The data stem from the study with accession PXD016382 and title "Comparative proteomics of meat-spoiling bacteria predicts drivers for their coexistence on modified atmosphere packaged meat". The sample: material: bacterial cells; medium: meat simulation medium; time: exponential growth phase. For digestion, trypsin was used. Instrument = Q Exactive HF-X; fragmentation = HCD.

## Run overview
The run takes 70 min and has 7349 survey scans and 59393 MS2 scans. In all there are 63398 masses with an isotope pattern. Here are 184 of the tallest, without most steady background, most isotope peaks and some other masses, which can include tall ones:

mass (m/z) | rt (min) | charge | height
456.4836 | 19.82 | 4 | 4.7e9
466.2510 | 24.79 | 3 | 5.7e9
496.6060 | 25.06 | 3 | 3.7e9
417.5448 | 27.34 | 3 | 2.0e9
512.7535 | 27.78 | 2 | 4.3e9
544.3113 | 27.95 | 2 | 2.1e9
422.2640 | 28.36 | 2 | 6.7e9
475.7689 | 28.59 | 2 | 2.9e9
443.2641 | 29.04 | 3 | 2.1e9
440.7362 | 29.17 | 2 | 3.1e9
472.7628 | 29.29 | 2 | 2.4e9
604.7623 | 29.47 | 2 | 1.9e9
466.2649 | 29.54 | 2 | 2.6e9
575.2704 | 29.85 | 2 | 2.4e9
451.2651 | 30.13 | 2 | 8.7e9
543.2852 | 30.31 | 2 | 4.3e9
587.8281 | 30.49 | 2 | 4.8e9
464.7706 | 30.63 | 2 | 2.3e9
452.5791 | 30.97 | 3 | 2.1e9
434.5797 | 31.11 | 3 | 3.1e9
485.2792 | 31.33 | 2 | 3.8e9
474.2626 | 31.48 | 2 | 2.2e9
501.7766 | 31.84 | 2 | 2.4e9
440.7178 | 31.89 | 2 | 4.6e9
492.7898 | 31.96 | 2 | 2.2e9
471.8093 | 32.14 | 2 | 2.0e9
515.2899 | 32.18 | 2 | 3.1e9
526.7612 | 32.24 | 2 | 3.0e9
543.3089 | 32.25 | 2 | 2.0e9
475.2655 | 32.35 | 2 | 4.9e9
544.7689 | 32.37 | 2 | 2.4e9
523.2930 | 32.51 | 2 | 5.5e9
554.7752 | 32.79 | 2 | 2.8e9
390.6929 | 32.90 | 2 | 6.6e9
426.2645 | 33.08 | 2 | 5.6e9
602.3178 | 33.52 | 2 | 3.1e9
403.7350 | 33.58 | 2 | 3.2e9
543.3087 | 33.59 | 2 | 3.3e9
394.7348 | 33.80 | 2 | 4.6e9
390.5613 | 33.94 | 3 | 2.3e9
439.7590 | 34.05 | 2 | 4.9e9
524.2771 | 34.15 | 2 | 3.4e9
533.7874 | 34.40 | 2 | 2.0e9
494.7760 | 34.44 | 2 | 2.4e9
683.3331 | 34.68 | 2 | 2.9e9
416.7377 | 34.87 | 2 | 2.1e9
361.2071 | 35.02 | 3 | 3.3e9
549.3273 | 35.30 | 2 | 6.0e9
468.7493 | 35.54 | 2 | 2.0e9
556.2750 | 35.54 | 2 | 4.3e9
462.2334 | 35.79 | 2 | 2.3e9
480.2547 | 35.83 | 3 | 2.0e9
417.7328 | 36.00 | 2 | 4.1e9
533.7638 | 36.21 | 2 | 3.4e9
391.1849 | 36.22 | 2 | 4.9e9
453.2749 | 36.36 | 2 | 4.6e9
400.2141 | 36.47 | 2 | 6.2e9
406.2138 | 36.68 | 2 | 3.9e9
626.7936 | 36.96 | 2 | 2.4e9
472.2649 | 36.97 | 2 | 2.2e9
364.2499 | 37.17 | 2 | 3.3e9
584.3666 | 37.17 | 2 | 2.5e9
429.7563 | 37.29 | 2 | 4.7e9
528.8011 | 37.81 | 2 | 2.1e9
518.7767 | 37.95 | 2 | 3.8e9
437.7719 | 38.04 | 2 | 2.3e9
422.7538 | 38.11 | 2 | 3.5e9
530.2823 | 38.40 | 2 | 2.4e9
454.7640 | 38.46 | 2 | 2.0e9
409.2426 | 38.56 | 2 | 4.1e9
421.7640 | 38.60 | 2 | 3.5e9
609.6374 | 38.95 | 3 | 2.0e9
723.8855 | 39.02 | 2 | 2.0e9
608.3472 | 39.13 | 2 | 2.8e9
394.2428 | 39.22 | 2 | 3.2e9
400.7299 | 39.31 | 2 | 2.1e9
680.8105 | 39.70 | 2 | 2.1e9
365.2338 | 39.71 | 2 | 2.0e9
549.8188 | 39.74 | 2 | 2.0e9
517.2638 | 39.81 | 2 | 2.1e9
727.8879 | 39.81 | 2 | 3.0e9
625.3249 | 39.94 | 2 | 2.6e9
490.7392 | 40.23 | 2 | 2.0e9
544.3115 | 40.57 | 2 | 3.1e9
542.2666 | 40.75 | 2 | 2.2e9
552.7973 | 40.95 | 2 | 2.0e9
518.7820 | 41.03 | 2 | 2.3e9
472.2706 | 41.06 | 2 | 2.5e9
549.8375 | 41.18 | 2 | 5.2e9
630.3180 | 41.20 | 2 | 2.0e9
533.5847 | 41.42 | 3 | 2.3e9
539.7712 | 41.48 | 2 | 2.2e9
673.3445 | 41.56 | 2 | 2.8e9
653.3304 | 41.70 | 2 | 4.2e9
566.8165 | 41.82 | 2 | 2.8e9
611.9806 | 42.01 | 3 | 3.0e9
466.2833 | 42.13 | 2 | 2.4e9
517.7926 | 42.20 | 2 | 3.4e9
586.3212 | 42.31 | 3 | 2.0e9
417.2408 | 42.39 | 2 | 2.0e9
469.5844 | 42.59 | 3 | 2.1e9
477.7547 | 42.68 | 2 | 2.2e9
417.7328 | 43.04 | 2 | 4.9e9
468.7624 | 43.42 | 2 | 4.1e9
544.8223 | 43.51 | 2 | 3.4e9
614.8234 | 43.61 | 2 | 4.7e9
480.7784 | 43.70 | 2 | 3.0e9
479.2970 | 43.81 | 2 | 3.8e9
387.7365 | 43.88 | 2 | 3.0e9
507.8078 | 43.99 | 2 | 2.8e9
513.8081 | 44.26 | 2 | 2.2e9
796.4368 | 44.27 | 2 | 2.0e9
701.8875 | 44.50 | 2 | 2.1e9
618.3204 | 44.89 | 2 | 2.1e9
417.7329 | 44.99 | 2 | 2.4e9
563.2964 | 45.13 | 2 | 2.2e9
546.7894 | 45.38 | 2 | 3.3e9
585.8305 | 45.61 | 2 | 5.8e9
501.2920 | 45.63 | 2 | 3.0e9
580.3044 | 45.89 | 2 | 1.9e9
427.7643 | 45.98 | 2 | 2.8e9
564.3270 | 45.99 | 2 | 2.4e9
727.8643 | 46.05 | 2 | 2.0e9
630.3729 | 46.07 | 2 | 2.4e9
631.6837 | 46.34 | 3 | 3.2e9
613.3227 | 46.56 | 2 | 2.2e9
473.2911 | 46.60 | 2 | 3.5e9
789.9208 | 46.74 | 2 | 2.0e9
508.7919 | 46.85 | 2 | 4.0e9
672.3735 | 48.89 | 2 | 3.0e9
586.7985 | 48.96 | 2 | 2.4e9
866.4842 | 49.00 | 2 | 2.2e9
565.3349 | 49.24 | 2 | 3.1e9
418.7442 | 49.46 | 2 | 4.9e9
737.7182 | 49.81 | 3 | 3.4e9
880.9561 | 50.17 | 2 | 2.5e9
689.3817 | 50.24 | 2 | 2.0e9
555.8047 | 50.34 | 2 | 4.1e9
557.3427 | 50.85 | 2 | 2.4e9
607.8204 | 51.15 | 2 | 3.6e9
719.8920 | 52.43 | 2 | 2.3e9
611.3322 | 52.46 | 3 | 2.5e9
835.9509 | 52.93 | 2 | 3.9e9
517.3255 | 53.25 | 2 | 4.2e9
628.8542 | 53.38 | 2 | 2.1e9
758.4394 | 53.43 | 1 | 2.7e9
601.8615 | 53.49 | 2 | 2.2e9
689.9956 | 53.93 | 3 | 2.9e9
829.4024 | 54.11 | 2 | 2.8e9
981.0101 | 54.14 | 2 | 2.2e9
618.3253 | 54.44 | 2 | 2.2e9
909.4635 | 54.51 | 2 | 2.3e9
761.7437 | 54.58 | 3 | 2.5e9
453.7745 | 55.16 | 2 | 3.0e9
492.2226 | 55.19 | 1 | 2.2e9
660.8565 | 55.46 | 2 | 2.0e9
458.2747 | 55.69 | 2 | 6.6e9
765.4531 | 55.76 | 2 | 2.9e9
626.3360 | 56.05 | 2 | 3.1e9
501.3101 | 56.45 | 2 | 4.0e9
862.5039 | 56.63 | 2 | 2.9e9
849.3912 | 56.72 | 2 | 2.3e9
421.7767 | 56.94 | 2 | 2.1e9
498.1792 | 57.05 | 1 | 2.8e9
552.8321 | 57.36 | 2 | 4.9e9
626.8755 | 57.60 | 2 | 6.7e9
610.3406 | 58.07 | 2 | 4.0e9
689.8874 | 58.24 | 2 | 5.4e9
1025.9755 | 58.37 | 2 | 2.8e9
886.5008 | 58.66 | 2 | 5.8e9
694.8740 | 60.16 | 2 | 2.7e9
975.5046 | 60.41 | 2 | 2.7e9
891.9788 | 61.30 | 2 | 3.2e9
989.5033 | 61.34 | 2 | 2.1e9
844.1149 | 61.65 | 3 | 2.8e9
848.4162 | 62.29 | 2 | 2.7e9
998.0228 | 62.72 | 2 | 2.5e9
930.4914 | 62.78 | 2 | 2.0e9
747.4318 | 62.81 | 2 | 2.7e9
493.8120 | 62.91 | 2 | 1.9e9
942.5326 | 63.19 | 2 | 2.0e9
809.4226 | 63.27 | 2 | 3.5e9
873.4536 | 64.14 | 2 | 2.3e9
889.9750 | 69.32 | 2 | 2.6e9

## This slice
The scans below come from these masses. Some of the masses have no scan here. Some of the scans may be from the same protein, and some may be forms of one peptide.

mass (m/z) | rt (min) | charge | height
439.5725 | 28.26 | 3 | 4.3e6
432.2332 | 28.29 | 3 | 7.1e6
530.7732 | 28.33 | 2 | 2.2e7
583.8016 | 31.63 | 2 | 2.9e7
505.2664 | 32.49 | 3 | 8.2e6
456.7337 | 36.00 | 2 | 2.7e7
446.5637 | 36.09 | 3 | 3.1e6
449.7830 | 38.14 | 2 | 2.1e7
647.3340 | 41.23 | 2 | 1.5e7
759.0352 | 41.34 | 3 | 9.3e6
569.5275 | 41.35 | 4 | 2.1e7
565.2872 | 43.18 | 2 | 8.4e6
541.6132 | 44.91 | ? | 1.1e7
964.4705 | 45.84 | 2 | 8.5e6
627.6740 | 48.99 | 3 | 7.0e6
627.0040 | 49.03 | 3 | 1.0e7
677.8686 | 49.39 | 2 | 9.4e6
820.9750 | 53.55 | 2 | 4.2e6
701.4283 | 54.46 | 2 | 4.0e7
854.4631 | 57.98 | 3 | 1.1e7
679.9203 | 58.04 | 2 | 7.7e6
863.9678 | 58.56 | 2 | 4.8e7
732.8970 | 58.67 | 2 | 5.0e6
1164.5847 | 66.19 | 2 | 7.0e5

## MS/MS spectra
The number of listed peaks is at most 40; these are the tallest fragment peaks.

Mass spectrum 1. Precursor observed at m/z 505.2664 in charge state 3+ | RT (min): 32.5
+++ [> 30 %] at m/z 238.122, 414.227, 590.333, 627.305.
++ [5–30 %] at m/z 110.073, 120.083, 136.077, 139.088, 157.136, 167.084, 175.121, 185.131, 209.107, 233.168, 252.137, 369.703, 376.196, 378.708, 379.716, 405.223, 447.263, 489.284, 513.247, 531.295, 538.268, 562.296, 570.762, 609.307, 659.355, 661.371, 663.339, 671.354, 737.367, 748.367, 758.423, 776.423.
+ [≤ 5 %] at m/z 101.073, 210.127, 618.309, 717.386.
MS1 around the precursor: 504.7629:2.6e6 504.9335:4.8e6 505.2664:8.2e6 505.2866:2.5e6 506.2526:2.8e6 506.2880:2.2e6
Top hit: no reliable match

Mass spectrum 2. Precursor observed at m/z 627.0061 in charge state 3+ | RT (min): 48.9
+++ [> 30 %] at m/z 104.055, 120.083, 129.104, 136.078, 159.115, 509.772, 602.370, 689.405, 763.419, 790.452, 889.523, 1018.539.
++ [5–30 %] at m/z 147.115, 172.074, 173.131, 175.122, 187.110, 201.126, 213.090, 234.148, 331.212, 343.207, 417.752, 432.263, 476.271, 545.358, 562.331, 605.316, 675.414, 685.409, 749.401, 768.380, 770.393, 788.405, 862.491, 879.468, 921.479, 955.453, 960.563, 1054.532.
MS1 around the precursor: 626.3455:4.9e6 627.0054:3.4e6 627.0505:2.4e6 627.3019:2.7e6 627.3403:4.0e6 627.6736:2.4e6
Top hit: ETKPAFNMAVTSGLTGVR [near certain]
Peak labels: 104.06: immonium M, 120.08: immonium F, 173.13: internal VT-CO, 175.12: y(1), 201.13: internal VT, 213.09: b(2)-H2O, 331.21: y(3), 432.26: y(4), 602.37: y(6), 689.41: y(7), 770.39: b(7)-H2O, 788.41: b(7), 790.45: y(8), 889.52: y(9), 960.56: y(10)

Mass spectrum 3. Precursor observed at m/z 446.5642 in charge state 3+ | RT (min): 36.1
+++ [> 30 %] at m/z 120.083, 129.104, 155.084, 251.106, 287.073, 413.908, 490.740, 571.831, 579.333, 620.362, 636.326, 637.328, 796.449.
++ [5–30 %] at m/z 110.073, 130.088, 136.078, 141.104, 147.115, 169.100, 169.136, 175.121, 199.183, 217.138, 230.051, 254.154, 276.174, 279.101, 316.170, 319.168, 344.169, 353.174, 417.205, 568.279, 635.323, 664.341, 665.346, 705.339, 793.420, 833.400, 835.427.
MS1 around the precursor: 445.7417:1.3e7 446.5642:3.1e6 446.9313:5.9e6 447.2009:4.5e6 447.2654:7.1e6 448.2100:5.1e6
Top hit: IMAWSDKSDGVK at M+1 [long shot]; alternatively M(+15.99)EHKM(+15.99)KNFIK [long shot]
Peak labels (top candidate): 130.09: y(1)-NH3, 147.12: y(1), 217.14: a(2), 316.17: b(3), 835.43: y(8)

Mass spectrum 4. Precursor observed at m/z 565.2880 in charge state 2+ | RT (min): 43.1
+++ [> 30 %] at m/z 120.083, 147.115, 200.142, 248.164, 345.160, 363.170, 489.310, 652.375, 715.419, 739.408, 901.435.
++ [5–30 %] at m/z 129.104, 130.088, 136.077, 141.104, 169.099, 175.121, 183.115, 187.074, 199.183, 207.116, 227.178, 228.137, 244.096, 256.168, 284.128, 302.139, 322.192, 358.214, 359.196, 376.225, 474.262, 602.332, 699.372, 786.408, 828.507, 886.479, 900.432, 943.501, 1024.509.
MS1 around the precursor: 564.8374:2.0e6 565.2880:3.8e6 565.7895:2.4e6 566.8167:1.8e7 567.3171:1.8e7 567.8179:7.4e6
Top hit: AN(+0.98)GFSYLQTK [near certain]
Peak labels: 120.08: immonium F, 129.10: y(1)-H2O, 130.09: y(1)-NH3, 136.08: immonium Y, 147.12: y(1), 187.07: b(2), 244.10: b(3), 248.16: y(2), 358.21: y(3)-H2O, 359.20: y(3)-NH3, 376.23: y(3), 489.31: y(4), 652.38: y(5), 739.41: y(6), 886.48: y(7), 943.50: y(8)

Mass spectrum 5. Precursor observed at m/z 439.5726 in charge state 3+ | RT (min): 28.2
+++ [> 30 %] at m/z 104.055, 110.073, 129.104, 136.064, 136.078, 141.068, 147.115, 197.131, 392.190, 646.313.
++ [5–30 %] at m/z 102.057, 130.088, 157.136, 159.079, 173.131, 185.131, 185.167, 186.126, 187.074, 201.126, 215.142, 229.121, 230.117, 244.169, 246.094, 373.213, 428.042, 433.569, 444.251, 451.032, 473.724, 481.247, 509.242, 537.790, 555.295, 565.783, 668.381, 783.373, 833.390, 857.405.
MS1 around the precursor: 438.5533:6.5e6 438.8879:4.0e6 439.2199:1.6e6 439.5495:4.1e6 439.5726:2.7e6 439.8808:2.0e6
Top hit: EILKYEEQHK [very likely]
Peak labels: 102.06: a(1), 110.07: immonium H, 130.09: y(1)-NH3, 136.08: immonium Y, 147.12: y(1), 215.14: a(2), 433.57: prec-H2O+++, 481.25: y(7)++, 537.79: y(8)++, 833.39: y(6)

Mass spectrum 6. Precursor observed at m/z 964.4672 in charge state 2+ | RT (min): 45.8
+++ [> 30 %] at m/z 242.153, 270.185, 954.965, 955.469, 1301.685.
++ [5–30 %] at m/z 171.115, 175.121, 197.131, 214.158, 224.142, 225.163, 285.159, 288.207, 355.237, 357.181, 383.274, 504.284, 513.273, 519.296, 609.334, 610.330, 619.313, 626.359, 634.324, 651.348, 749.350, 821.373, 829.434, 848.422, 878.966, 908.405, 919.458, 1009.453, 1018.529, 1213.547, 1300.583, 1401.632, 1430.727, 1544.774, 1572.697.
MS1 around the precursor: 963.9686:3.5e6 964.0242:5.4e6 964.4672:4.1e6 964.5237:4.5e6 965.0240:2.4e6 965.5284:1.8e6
Top hit: QLIGNTSGFTSSDDSELR at M+1 [near certain]
Peak labels: 171.12: internal IG, 175.12: y(1), 214.16: a(2), 224.14: b(2)-H2O, 242.15: b(2), 285.16: internal IGN, 288.21: y(2), 355.24: b(3), 504.28: y(4), 610.33: b(6)-NH3, 619.31: y(5), 821.37: y(7), 908.41: y(8), 954.97: prec-H2O++, 955.47: prec-H2O++ 13C, 1009.45: y(9), 1213.55: y(11), 1300.58: y(12), 1401.63: y(13), 1572.70: y(15)

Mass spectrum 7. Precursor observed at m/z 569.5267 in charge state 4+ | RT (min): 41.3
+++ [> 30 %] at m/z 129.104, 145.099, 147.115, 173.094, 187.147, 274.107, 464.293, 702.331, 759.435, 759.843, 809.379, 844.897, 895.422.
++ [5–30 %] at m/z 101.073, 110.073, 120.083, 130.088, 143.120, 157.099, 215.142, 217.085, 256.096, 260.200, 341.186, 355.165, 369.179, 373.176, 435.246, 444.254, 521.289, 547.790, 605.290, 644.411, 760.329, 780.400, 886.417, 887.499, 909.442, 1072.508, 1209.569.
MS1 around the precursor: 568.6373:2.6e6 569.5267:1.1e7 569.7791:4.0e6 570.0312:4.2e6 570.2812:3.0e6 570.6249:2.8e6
Top hit: VGDTITAVDGHHYENSDGFIK [near certain]
Peak labels: 110.07: immonium H, 120.08: immonium F, 129.10: a(2), 130.09: y(1)-NH3, 145.10: internal TA-CO, 147.12: y(1), 157.10: b(2), 173.09: internal TA, 187.15: internal TI-CO, 215.14: internal TI, 217.09: internal DT, 256.10: internal GDT-H2O, 260.20: y(2), 274.11: internal GDT, 355.17: b(4)-H2O, 373.18: b(4), 464.29: y(4), 605.29: y(10)++, 702.33: y(12)++, 759.84: y(13)++, 780.40: y(7), 809.38: y(14)++, 844.90: y(15)++, 886.42: y(16)-H2O++, 895.42: y(16)++, 909.44: y(8), 1072.51: y(9), 1209.57: y(10)

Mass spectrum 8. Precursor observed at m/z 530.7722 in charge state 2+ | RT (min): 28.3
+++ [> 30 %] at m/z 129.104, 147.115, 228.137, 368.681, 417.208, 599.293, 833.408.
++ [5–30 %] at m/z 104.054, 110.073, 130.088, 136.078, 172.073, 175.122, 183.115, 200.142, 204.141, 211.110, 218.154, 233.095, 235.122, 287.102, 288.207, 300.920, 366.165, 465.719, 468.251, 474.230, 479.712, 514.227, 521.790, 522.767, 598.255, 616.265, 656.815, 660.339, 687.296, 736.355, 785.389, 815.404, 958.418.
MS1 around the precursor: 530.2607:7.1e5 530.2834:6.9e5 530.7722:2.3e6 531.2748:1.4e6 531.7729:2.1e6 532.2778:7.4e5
Top hit: INPHMSYAK [near certain]
Peak labels: 104.05: immonium M, 110.07: immonium H, 129.10: y(1)-H2O, 130.09: y(1)-NH3, 136.08: immonium Y, 147.12: y(1), 200.14: a(2), 211.11: b(2)-NH3, 218.15: y(2), 228.14: b(2), 235.12: internal PH, 366.17: internal PHM, 368.68: y(6)++, 417.21: y(7)++, 465.72: y(8)-NH3++, 468.25: y(4), 474.23: y(8)++, 599.29: y(5), 616.27: internal PHMSY, 687.30: internal PHMSYA, 736.36: y(6), 815.40: y(7)-H2O, 833.41: y(7)

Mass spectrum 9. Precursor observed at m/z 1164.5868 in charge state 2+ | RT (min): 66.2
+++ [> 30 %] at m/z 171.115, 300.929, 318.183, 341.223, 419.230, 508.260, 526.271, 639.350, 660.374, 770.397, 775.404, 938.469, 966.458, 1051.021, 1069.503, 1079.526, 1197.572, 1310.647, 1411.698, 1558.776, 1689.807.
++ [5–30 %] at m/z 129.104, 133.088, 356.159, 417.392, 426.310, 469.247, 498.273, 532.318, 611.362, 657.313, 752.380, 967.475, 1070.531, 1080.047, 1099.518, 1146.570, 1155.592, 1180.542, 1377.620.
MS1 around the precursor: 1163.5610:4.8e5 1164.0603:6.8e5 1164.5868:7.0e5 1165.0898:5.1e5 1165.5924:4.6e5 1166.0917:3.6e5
Top hit: IGGPSGGLMFTLQMYDQLTGNK [near certain]
Peak labels: 129.10: y(1)-H2O, 171.12: b(2), 318.18: y(3), 419.23: y(4), 469.25: b(6), 498.27: a(7), 508.26: b(7)-H2O, 526.27: b(7), 532.32: y(5), 611.36: a(8), 639.35: b(8), 660.37: y(6), 752.38: b(9)-H2O, 770.40: b(9), 775.40: y(7), 938.47: y(8), 1051.02: y(19)++, 1069.50: y(9), 1070.53: y(20)-H2O++, 1079.53: y(20)++, 1099.52: y(21)-NH3++, 1155.59: prec-H2O++, 1180.54: y(10)-NH3, 1197.57: y(10), 1310.65: y(11), 1411.70: y(12), 1558.78: y(13), 1689.81: y(14)

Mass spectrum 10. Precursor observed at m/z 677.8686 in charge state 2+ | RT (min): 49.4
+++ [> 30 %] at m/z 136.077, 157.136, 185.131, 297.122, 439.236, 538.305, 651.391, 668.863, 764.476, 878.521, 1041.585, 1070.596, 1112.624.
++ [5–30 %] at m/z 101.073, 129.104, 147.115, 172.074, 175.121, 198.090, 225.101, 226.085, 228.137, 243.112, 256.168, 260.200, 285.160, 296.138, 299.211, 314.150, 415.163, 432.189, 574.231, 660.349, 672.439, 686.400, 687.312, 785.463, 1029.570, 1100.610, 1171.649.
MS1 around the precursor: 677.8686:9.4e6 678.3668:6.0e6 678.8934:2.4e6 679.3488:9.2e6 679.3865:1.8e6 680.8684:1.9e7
Top hit: QNAYNLIVTYR [near certain]
Peak labels: 101.07: a(1), 136.08: immonium Y, 175.12: y(1), 225.10: b(2)-H2O, 226.09: b(2)-NH3, 228.14: internal NL, 243.11: b(2), 296.14: b(3)-H2O, 297.12: b(3)-NH3, 314.15: b(3), 439.24: y(3), 538.31: y(4), 574.23: b(5)-NH3, 651.39: y(5), 668.86: prec-H2O++, 687.31: b(6)-NH3, 764.48: y(6), 878.52: y(7), 1041.59: y(8), 1112.62: y(9)

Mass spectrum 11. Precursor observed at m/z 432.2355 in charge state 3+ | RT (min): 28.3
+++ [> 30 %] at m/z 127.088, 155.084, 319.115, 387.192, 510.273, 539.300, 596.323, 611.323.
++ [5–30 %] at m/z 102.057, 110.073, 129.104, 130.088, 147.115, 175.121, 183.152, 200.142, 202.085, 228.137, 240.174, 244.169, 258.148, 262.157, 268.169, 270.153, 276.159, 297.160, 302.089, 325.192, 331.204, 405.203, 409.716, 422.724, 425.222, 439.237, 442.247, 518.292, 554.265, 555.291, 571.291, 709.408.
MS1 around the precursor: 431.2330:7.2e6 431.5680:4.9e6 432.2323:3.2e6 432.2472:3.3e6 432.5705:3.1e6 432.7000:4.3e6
Top hit: KANQEITATYR [near certain]
Peak labels: 102.06: immonium E, 175.12: y(1), 200.14: b(2), 297.16: b(3)-NH3, 425.22: b(4)-NH3, 439.24: y(3), 442.25: b(4), 510.27: y(4), 554.27: b(5)-NH3, 571.29: b(5), 611.32: y(5)

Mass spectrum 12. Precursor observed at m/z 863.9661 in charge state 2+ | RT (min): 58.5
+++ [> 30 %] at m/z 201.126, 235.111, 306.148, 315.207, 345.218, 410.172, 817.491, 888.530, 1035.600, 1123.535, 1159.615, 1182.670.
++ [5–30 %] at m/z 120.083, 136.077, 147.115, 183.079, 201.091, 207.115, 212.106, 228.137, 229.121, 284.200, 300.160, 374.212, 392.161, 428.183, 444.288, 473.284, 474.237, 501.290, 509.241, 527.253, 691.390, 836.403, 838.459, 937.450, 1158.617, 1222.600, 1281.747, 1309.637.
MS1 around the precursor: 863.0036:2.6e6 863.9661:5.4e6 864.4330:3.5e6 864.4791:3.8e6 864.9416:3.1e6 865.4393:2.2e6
Top hit: EAGSTVFFAPYIVPTK [near certain]
Peak labels: 120.08: immonium F, 136.08: immonium Y, 147.12: y(1), 183.08: b(2)-H2O, 201.09: b(2), 201.13: internal TV, 345.22: y(3), 374.21: internal PYI, 428.18: b(5)-H2O, 444.29: y(4), 473.28: internal PYIV, 527.25: b(6)-H2O, 817.49: y(7), 888.53: y(8), 1035.60: y(9), 1182.67: y(10), 1281.75: y(11)

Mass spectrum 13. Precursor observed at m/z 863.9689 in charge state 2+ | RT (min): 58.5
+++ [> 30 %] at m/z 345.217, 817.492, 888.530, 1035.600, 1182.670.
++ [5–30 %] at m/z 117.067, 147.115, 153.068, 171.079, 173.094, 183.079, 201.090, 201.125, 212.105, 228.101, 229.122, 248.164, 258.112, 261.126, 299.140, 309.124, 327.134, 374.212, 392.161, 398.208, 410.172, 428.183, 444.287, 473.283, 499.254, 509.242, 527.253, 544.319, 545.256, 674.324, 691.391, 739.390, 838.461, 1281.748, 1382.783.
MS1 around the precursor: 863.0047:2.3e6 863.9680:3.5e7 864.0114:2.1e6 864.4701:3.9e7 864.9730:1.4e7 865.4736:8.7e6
Same precursor as scan 12 and at about the same time. Recurring here: scan 12's y(1), y(3), y(4), y(7), y(8), y(9), y(10) and y(11).
Top hit: EAGSTVFFAPYIVPTK [near certain]
Peak labels: 147.12: y(1), 173.09: a(2), 183.08: b(2)-H2O, 201.09: b(2), 201.13: internal TV, 248.16: y(2), 258.11: b(3), 261.13: internal PY, 327.13: b(4)-H2O, 345.22: y(3), 374.21: internal PYI, 428.18: b(5)-H2O, 444.29: y(4), 473.28: internal PYIV, 527.25: b(6)-H2O, 674.32: b(7)-H2O, 817.49: y(7), 888.53: y(8), 1035.60: y(9), 1182.67: y(10), 1281.75: y(11), 1382.78: y(12)

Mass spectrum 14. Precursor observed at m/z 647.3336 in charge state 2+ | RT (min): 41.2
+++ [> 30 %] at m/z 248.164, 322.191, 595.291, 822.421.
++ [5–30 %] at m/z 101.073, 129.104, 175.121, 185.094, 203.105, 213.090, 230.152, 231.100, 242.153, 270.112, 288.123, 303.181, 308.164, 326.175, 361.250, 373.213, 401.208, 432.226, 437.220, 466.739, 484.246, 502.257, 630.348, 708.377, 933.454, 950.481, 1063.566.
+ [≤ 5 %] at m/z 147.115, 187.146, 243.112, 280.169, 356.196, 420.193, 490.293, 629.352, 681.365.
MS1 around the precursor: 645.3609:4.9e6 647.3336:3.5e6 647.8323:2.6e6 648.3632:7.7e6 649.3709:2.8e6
Top hit: ETIQNLYEQR [near certain]
Peak labels: 101.07: immonium Q, 175.12: y(1), 203.11: a(2), 213.09: b(2)-H2O, 231.10: b(2), 242.15: internal IQ, 243.11: internal QN, 303.18: y(2), 326.18: b(3)-H2O, 356.20: internal IQN, 432.23: y(3), 466.74: y(7)-H2O++, 595.29: y(4), 681.37: b(6)-H2O, 708.38: y(5), 822.42: y(6), 933.45: y(7)-NH3, 950.48: y(7), 1063.57: y(8)

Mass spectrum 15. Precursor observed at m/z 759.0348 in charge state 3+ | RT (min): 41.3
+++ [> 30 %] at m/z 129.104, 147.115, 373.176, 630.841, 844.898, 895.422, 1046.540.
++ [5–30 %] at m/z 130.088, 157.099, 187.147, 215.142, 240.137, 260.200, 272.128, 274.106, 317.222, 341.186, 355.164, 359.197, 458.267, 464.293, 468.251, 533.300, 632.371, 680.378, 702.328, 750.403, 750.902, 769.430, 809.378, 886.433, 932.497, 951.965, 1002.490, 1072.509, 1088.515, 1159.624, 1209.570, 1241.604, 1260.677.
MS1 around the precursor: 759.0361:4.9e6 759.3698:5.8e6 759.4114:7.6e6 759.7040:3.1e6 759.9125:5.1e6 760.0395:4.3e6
Same neutral mass as scan 7, in a different charge state and at about the same time. Recurring here: scan 7's y(2), y(4), y(9), y(10), y(12)++, y(14)++, y(15)++ and y(16)++.
Top hit: VGDTITAVDGHHYENSDGFIK [near certain]
Peak labels: 129.10: a(2), 130.09: y(1)-NH3, 147.12: y(1), 157.10: b(2), 187.15: internal TI-CO, 215.14: internal TI, 260.20: y(2), 272.13: b(3), 274.11: internal GDT, 355.16: b(4)-H2O, 373.18: b(4), 464.29: y(4), 468.25: b(5)-H2O, 702.33: y(12)++, 809.38: y(14)++, 844.90: y(15)++, 895.42: y(16)++, 951.97: y(17)++, 1002.49: y(18)++, 1072.51: y(9), 1088.52: y(20)++, 1209.57: y(10)
Looks chimeric with: ASVTLNYHVTDAVK [z=2] - 317.22: y(3), 359.20: b(4), 533.30: y(5), 632.37: y(6), 769.43: y(7), 932.50: y(8), 1046.54: y(9), 1159.62: y(10), 1260.68: y(11)

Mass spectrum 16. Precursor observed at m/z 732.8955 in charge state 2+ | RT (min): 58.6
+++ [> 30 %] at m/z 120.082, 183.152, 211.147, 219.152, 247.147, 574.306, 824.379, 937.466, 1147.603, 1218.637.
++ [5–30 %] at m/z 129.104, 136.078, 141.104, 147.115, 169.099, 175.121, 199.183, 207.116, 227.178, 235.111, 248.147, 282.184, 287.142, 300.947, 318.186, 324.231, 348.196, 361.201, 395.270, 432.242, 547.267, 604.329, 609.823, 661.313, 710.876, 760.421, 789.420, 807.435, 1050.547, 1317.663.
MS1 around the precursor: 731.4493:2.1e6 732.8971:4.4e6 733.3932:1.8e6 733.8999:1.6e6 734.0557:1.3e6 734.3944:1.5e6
Top hit: FVAPLLYNDAWR [near certain]
Peak labels: 120.08: immonium F, 136.08: immonium Y, 141.10: internal AP-CO, 169.10: internal AP, 175.12: y(1), 183.15: internal PL-CO, 199.18: internal LL-CO, 211.15: internal PL, 219.15: a(2), 227.18: internal LL, 247.15: b(2), 282.18: internal APL, 318.19: b(3), 324.23: internal PLL, 361.20: y(2), 395.27: internal APLL, 432.24: y(3), 547.27: y(4), 574.31: y(9)++, 609.82: y(10)++, 661.31: y(5), 824.38: y(6), 937.47: y(7), 1050.55: y(8), 1147.60: y(9), 1218.64: y(10)

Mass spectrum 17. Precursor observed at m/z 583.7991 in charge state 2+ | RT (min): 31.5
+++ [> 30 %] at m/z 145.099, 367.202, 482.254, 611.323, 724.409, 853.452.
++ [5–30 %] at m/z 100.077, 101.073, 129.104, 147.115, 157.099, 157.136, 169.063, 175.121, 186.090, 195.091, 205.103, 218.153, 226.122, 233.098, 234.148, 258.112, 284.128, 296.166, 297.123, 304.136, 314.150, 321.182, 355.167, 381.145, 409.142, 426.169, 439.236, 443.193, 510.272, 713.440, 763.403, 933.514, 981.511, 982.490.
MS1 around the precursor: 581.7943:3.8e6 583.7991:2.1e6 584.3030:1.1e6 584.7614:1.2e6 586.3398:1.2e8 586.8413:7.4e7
Against scan 11, the neutral mass is about 128.10 Da lighter. Shared peaks include scan 11's y(1), y(3), y(4) and y(5). Moved by the same mass: that scan's b(4) to 314.15 (b(3) here), b(5) to 443.19 (b(4) here).
Top hit: ANQEITATYR [near certain]
Peak labels: 101.07: immonium Q, 169.06: b(2)-NH3, 175.12: y(1), 186.09: b(2), 258.11: internal QE, 297.12: b(3)-NH3, 314.15: b(3), 426.17: b(4)-NH3, 439.24: y(3), 443.19: b(4), 482.25: y(8)-H2O++, 510.27: y(4), 611.32: y(5), 724.41: y(6), 853.45: y(7), 981.51: y(8)

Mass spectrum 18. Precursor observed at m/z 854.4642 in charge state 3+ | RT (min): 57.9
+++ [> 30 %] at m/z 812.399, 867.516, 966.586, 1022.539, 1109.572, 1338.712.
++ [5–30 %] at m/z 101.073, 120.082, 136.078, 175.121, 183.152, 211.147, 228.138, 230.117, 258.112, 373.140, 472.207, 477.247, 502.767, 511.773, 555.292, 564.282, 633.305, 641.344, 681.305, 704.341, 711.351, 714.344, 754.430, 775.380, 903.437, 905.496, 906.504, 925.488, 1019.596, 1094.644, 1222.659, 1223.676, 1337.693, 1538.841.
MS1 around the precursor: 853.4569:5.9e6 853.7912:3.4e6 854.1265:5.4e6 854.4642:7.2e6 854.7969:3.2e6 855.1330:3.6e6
Top hit: DRLQQLLVQEDISPLTFSSQSR at M+1 [near certain]
Peak labels: 101.07: immonium Q, 120.08: immonium F, 175.12: y(1), 183.15: internal PL-CO, 211.15: internal PL, 228.14: internal VQ, 230.12: internal QE-CO, 258.11: internal QE, 373.14: internal QED, 472.21: internal VQED, 477.25: y(4), 502.77: y(9)-H2O++, 511.77: y(9)++, 555.29: y(10)++, 564.28: y(5), 641.34: b(5), 711.35: y(6), 754.43: b(6), 812.40: y(7), 867.52: b(7), 925.49: y(8), 966.59: b(8), 1022.54: y(9), 1094.64: b(9), 1109.57: y(10), 1222.66: y(11), 1337.69: y(12), 1338.71: b(11), 1538.84: b(13)

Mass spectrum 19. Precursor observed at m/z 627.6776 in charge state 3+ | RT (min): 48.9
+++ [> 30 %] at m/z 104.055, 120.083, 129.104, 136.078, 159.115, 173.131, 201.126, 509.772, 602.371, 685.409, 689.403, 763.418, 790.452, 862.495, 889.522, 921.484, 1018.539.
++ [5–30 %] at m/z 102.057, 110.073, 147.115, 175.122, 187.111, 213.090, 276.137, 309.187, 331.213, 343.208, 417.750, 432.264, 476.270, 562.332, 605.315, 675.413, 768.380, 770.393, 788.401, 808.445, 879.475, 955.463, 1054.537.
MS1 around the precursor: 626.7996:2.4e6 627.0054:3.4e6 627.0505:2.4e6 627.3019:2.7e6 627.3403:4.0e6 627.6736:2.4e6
Top hit: ETKPAFNMAVTSGLTGVR at M+2 [very likely]
Peak labels: 102.06: a(1), 104.06: immonium M, 120.08: immonium F, 175.12: y(1), 213.09: b(2)-H2O, 331.21: y(3), 432.26: y(4), 602.37: y(6), 689.40: y(7), 770.39: b(7)-H2O, 788.40: b(7), 790.45: y(8), 889.52: y(9)

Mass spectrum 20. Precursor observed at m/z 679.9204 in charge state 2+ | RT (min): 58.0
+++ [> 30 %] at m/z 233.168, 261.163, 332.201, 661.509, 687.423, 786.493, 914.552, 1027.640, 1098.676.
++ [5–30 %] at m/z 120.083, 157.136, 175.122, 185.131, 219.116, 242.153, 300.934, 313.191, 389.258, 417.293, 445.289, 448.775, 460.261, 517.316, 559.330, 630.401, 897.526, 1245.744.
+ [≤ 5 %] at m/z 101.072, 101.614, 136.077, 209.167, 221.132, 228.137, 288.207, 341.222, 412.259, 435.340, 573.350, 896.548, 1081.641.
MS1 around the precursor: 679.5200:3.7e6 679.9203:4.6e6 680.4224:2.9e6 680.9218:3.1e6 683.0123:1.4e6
Top hit: IFAIQVGIQTLR [near certain]
Peak labels: 101.07: immonium Q, 120.08: immonium F, 157.14: internal AI-CO, 175.12: y(1), 185.13: internal AI, 219.12: internal FA, 228.14: internal QV, 233.17: a(2), 242.15: internal IQ, 261.16: b(2), 288.21: y(2), 313.19: internal AIQ, 332.20: b(3), 341.22: internal IQV, 389.26: y(3), 412.26: internal AIQV, 417.29: a(4), 445.29: b(4), 448.78: y(8)-H2O++, 460.26: internal FAIQ, 517.32: y(4), 573.35: b(5), 630.40: y(5), 687.42: y(6), 786.49: y(7), 896.55: y(8)-H2O, 897.53: y(8)-NH3, 914.55: y(8), 1027.64: y(9), 1081.64: y(10)-NH3, 1098.68: y(10), 1245.74: y(11)

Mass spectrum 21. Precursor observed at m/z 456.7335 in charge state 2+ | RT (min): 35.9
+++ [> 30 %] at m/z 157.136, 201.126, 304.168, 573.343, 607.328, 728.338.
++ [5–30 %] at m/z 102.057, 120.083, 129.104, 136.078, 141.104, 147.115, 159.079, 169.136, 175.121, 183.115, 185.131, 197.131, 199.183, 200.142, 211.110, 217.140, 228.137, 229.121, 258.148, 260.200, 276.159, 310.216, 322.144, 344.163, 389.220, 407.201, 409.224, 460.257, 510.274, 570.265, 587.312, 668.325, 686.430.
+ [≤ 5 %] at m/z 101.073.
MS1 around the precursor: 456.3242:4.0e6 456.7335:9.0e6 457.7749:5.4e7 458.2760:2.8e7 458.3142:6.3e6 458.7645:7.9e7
Top hit: ALSAYMEK [near certain]
Peak labels: 102.06: immonium E, 129.10: y(1)-H2O, 136.08: immonium Y, 147.12: y(1), 157.14: a(2), 185.13: b(2), 258.15: y(2)-H2O, 276.16: y(2), 407.20: y(3), 570.27: y(4), 728.34: y(6)

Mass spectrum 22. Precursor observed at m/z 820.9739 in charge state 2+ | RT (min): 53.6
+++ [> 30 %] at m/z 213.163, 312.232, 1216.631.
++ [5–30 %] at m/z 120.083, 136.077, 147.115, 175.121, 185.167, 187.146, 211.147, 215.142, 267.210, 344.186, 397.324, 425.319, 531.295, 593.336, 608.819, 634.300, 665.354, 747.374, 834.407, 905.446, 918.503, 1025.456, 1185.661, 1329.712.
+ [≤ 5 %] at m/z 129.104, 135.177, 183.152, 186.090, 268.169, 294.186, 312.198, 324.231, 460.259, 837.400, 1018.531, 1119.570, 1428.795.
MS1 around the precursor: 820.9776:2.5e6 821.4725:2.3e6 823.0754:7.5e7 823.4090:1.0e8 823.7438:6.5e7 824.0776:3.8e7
Top hit: LVVIPTLASTDAPTSR [near certain]
Peak labels: 175.12: y(1), 183.15: internal IP-CO, 185.17: a(2), 187.15: internal TL-CO, 211.15: internal IP, 213.16: b(2), 215.14: internal TL, 294.19: internal IPT-H2O, 312.20: internal IPT, 312.23: b(3), 397.32: a(4), 425.32: b(4), 460.26: y(4), 531.30: y(5), 608.82: y(12)++, 747.37: y(7), 834.41: y(8), 905.45: y(9), 1018.53: y(10), 1119.57: y(11), 1216.63: y(12), 1329.71: y(13), 1428.80: y(14)

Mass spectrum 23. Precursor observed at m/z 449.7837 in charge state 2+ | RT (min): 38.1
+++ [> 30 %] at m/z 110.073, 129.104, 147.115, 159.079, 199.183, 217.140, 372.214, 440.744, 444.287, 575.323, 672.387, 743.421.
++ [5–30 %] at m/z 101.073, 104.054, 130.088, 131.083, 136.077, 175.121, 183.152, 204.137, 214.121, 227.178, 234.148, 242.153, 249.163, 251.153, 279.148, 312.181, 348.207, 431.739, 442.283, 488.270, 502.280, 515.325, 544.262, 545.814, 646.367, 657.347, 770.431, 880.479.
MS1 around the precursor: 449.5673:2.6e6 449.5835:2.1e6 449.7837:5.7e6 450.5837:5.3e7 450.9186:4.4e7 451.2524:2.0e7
Top hit: LIGLQAQR [very likely]
Peak labels: 175.12: y(1), 199.18: a(2), 227.18: b(2), 502.28: y(4), 672.39: y(6)

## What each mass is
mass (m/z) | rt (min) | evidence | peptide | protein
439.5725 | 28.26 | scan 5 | EILKYEEQHK | Lon-like protease with PDZ domain (A0ABM9UZ22)
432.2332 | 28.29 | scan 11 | KANQEITATYR | Lon-like protease with PDZ domain (A0ABM9UZ22)
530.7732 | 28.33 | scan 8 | INPHMSYAK | Lon-like protease with PDZ domain (A0ABM9UZ22)
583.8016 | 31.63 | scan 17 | ANQEITATYR | Lon-like protease with PDZ domain (A0ABM9UZ22)
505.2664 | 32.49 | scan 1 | unlabelled | -
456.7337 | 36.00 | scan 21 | ALSAYMEK | Na+/H+ antiporter (A0A9Q3SZR2)
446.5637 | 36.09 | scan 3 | IMAWSDKSDGVK at M+1 (only a guess) | -
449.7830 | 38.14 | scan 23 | LIGLQAQR | Na+/H+ antiporter (A0A9Q3SZR2)
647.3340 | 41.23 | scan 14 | ETIQNLYEQR | Na+/H+ antiporter (A0A9Q3SZR2)
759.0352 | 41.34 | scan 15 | VGDTITAVDGHHYENSDGFIK | Lon-like protease with PDZ domain (A0ABM9UZ22)
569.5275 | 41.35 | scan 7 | VGDTITAVDGHHYENSDGFIK | Lon-like protease with PDZ domain (A0ABM9UZ22)
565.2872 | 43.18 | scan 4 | AN(+0.98)GFSYLQTK | Lon-like protease with PDZ domain (A0ABM9UZ22)
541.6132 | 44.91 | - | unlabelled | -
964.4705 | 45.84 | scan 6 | QLIGNTSGFTSSDDSELR at M+1 | Na+/H+ antiporter (A0A9Q3SZR2)
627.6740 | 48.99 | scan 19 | ETKPAFNMAVTSGLTGVR at M+2 | Na+/H+ antiporter (A0A9Q3SZR2)
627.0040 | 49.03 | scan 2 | ETKPAFNMAVTSGLTGVR | Na+/H+ antiporter (A0A9Q3SZR2)
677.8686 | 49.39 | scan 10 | QNAYNLIVTYR | Na+/H+ antiporter (A0A9Q3SZR2)
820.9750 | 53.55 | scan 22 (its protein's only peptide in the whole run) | LVVIPTLASTDAPTSR | Glycerol dehydrogenase (A0ABM9V6C1) (rests on one peptide)
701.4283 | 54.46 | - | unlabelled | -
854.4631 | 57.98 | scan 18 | DRLQQLLVQEDISPLTFSSQSR at M+1 | Na+/H+ antiporter (A0A9Q3SZR2)
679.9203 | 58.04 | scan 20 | IFAIQVGIQTLR | Na+/H+ antiporter (A0A9Q3SZR2)
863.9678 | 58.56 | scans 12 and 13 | EAGSTVFFAPYIVPTK | Lon-like protease with PDZ domain (A0ABM9UZ22)
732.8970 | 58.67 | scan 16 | FVAPLLYNDAWR | Na+/H+ antiporter (A0A9Q3SZR2)
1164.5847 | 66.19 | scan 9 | IGGPSGGLMFTLQMYDQLTGNK | Lon-like protease with PDZ domain (A0ABM9UZ22)

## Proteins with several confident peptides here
- Scans 2, 6, 10, 14, 16, 18, 19, 20, 21 and 23: 9 peptides of Na+/H+ antiporter (C122C_0516, A0A9Q3SZR2). These scans cover residues 59-70, 344-361, 446-457, 485-532, 595-602, 615-625 and 660-669 of its 697 residues.
- Scans 4, 5, 7, 8, 9, 11, 12, 13, 15 and 17: 8 peptides of Lon-like protease with PDZ domain (C122C_1934, A0ABM9UZ22). These scans cover residues 67-85, 120-130, 149-169, 238-259 and 293-318 of its 363 residues.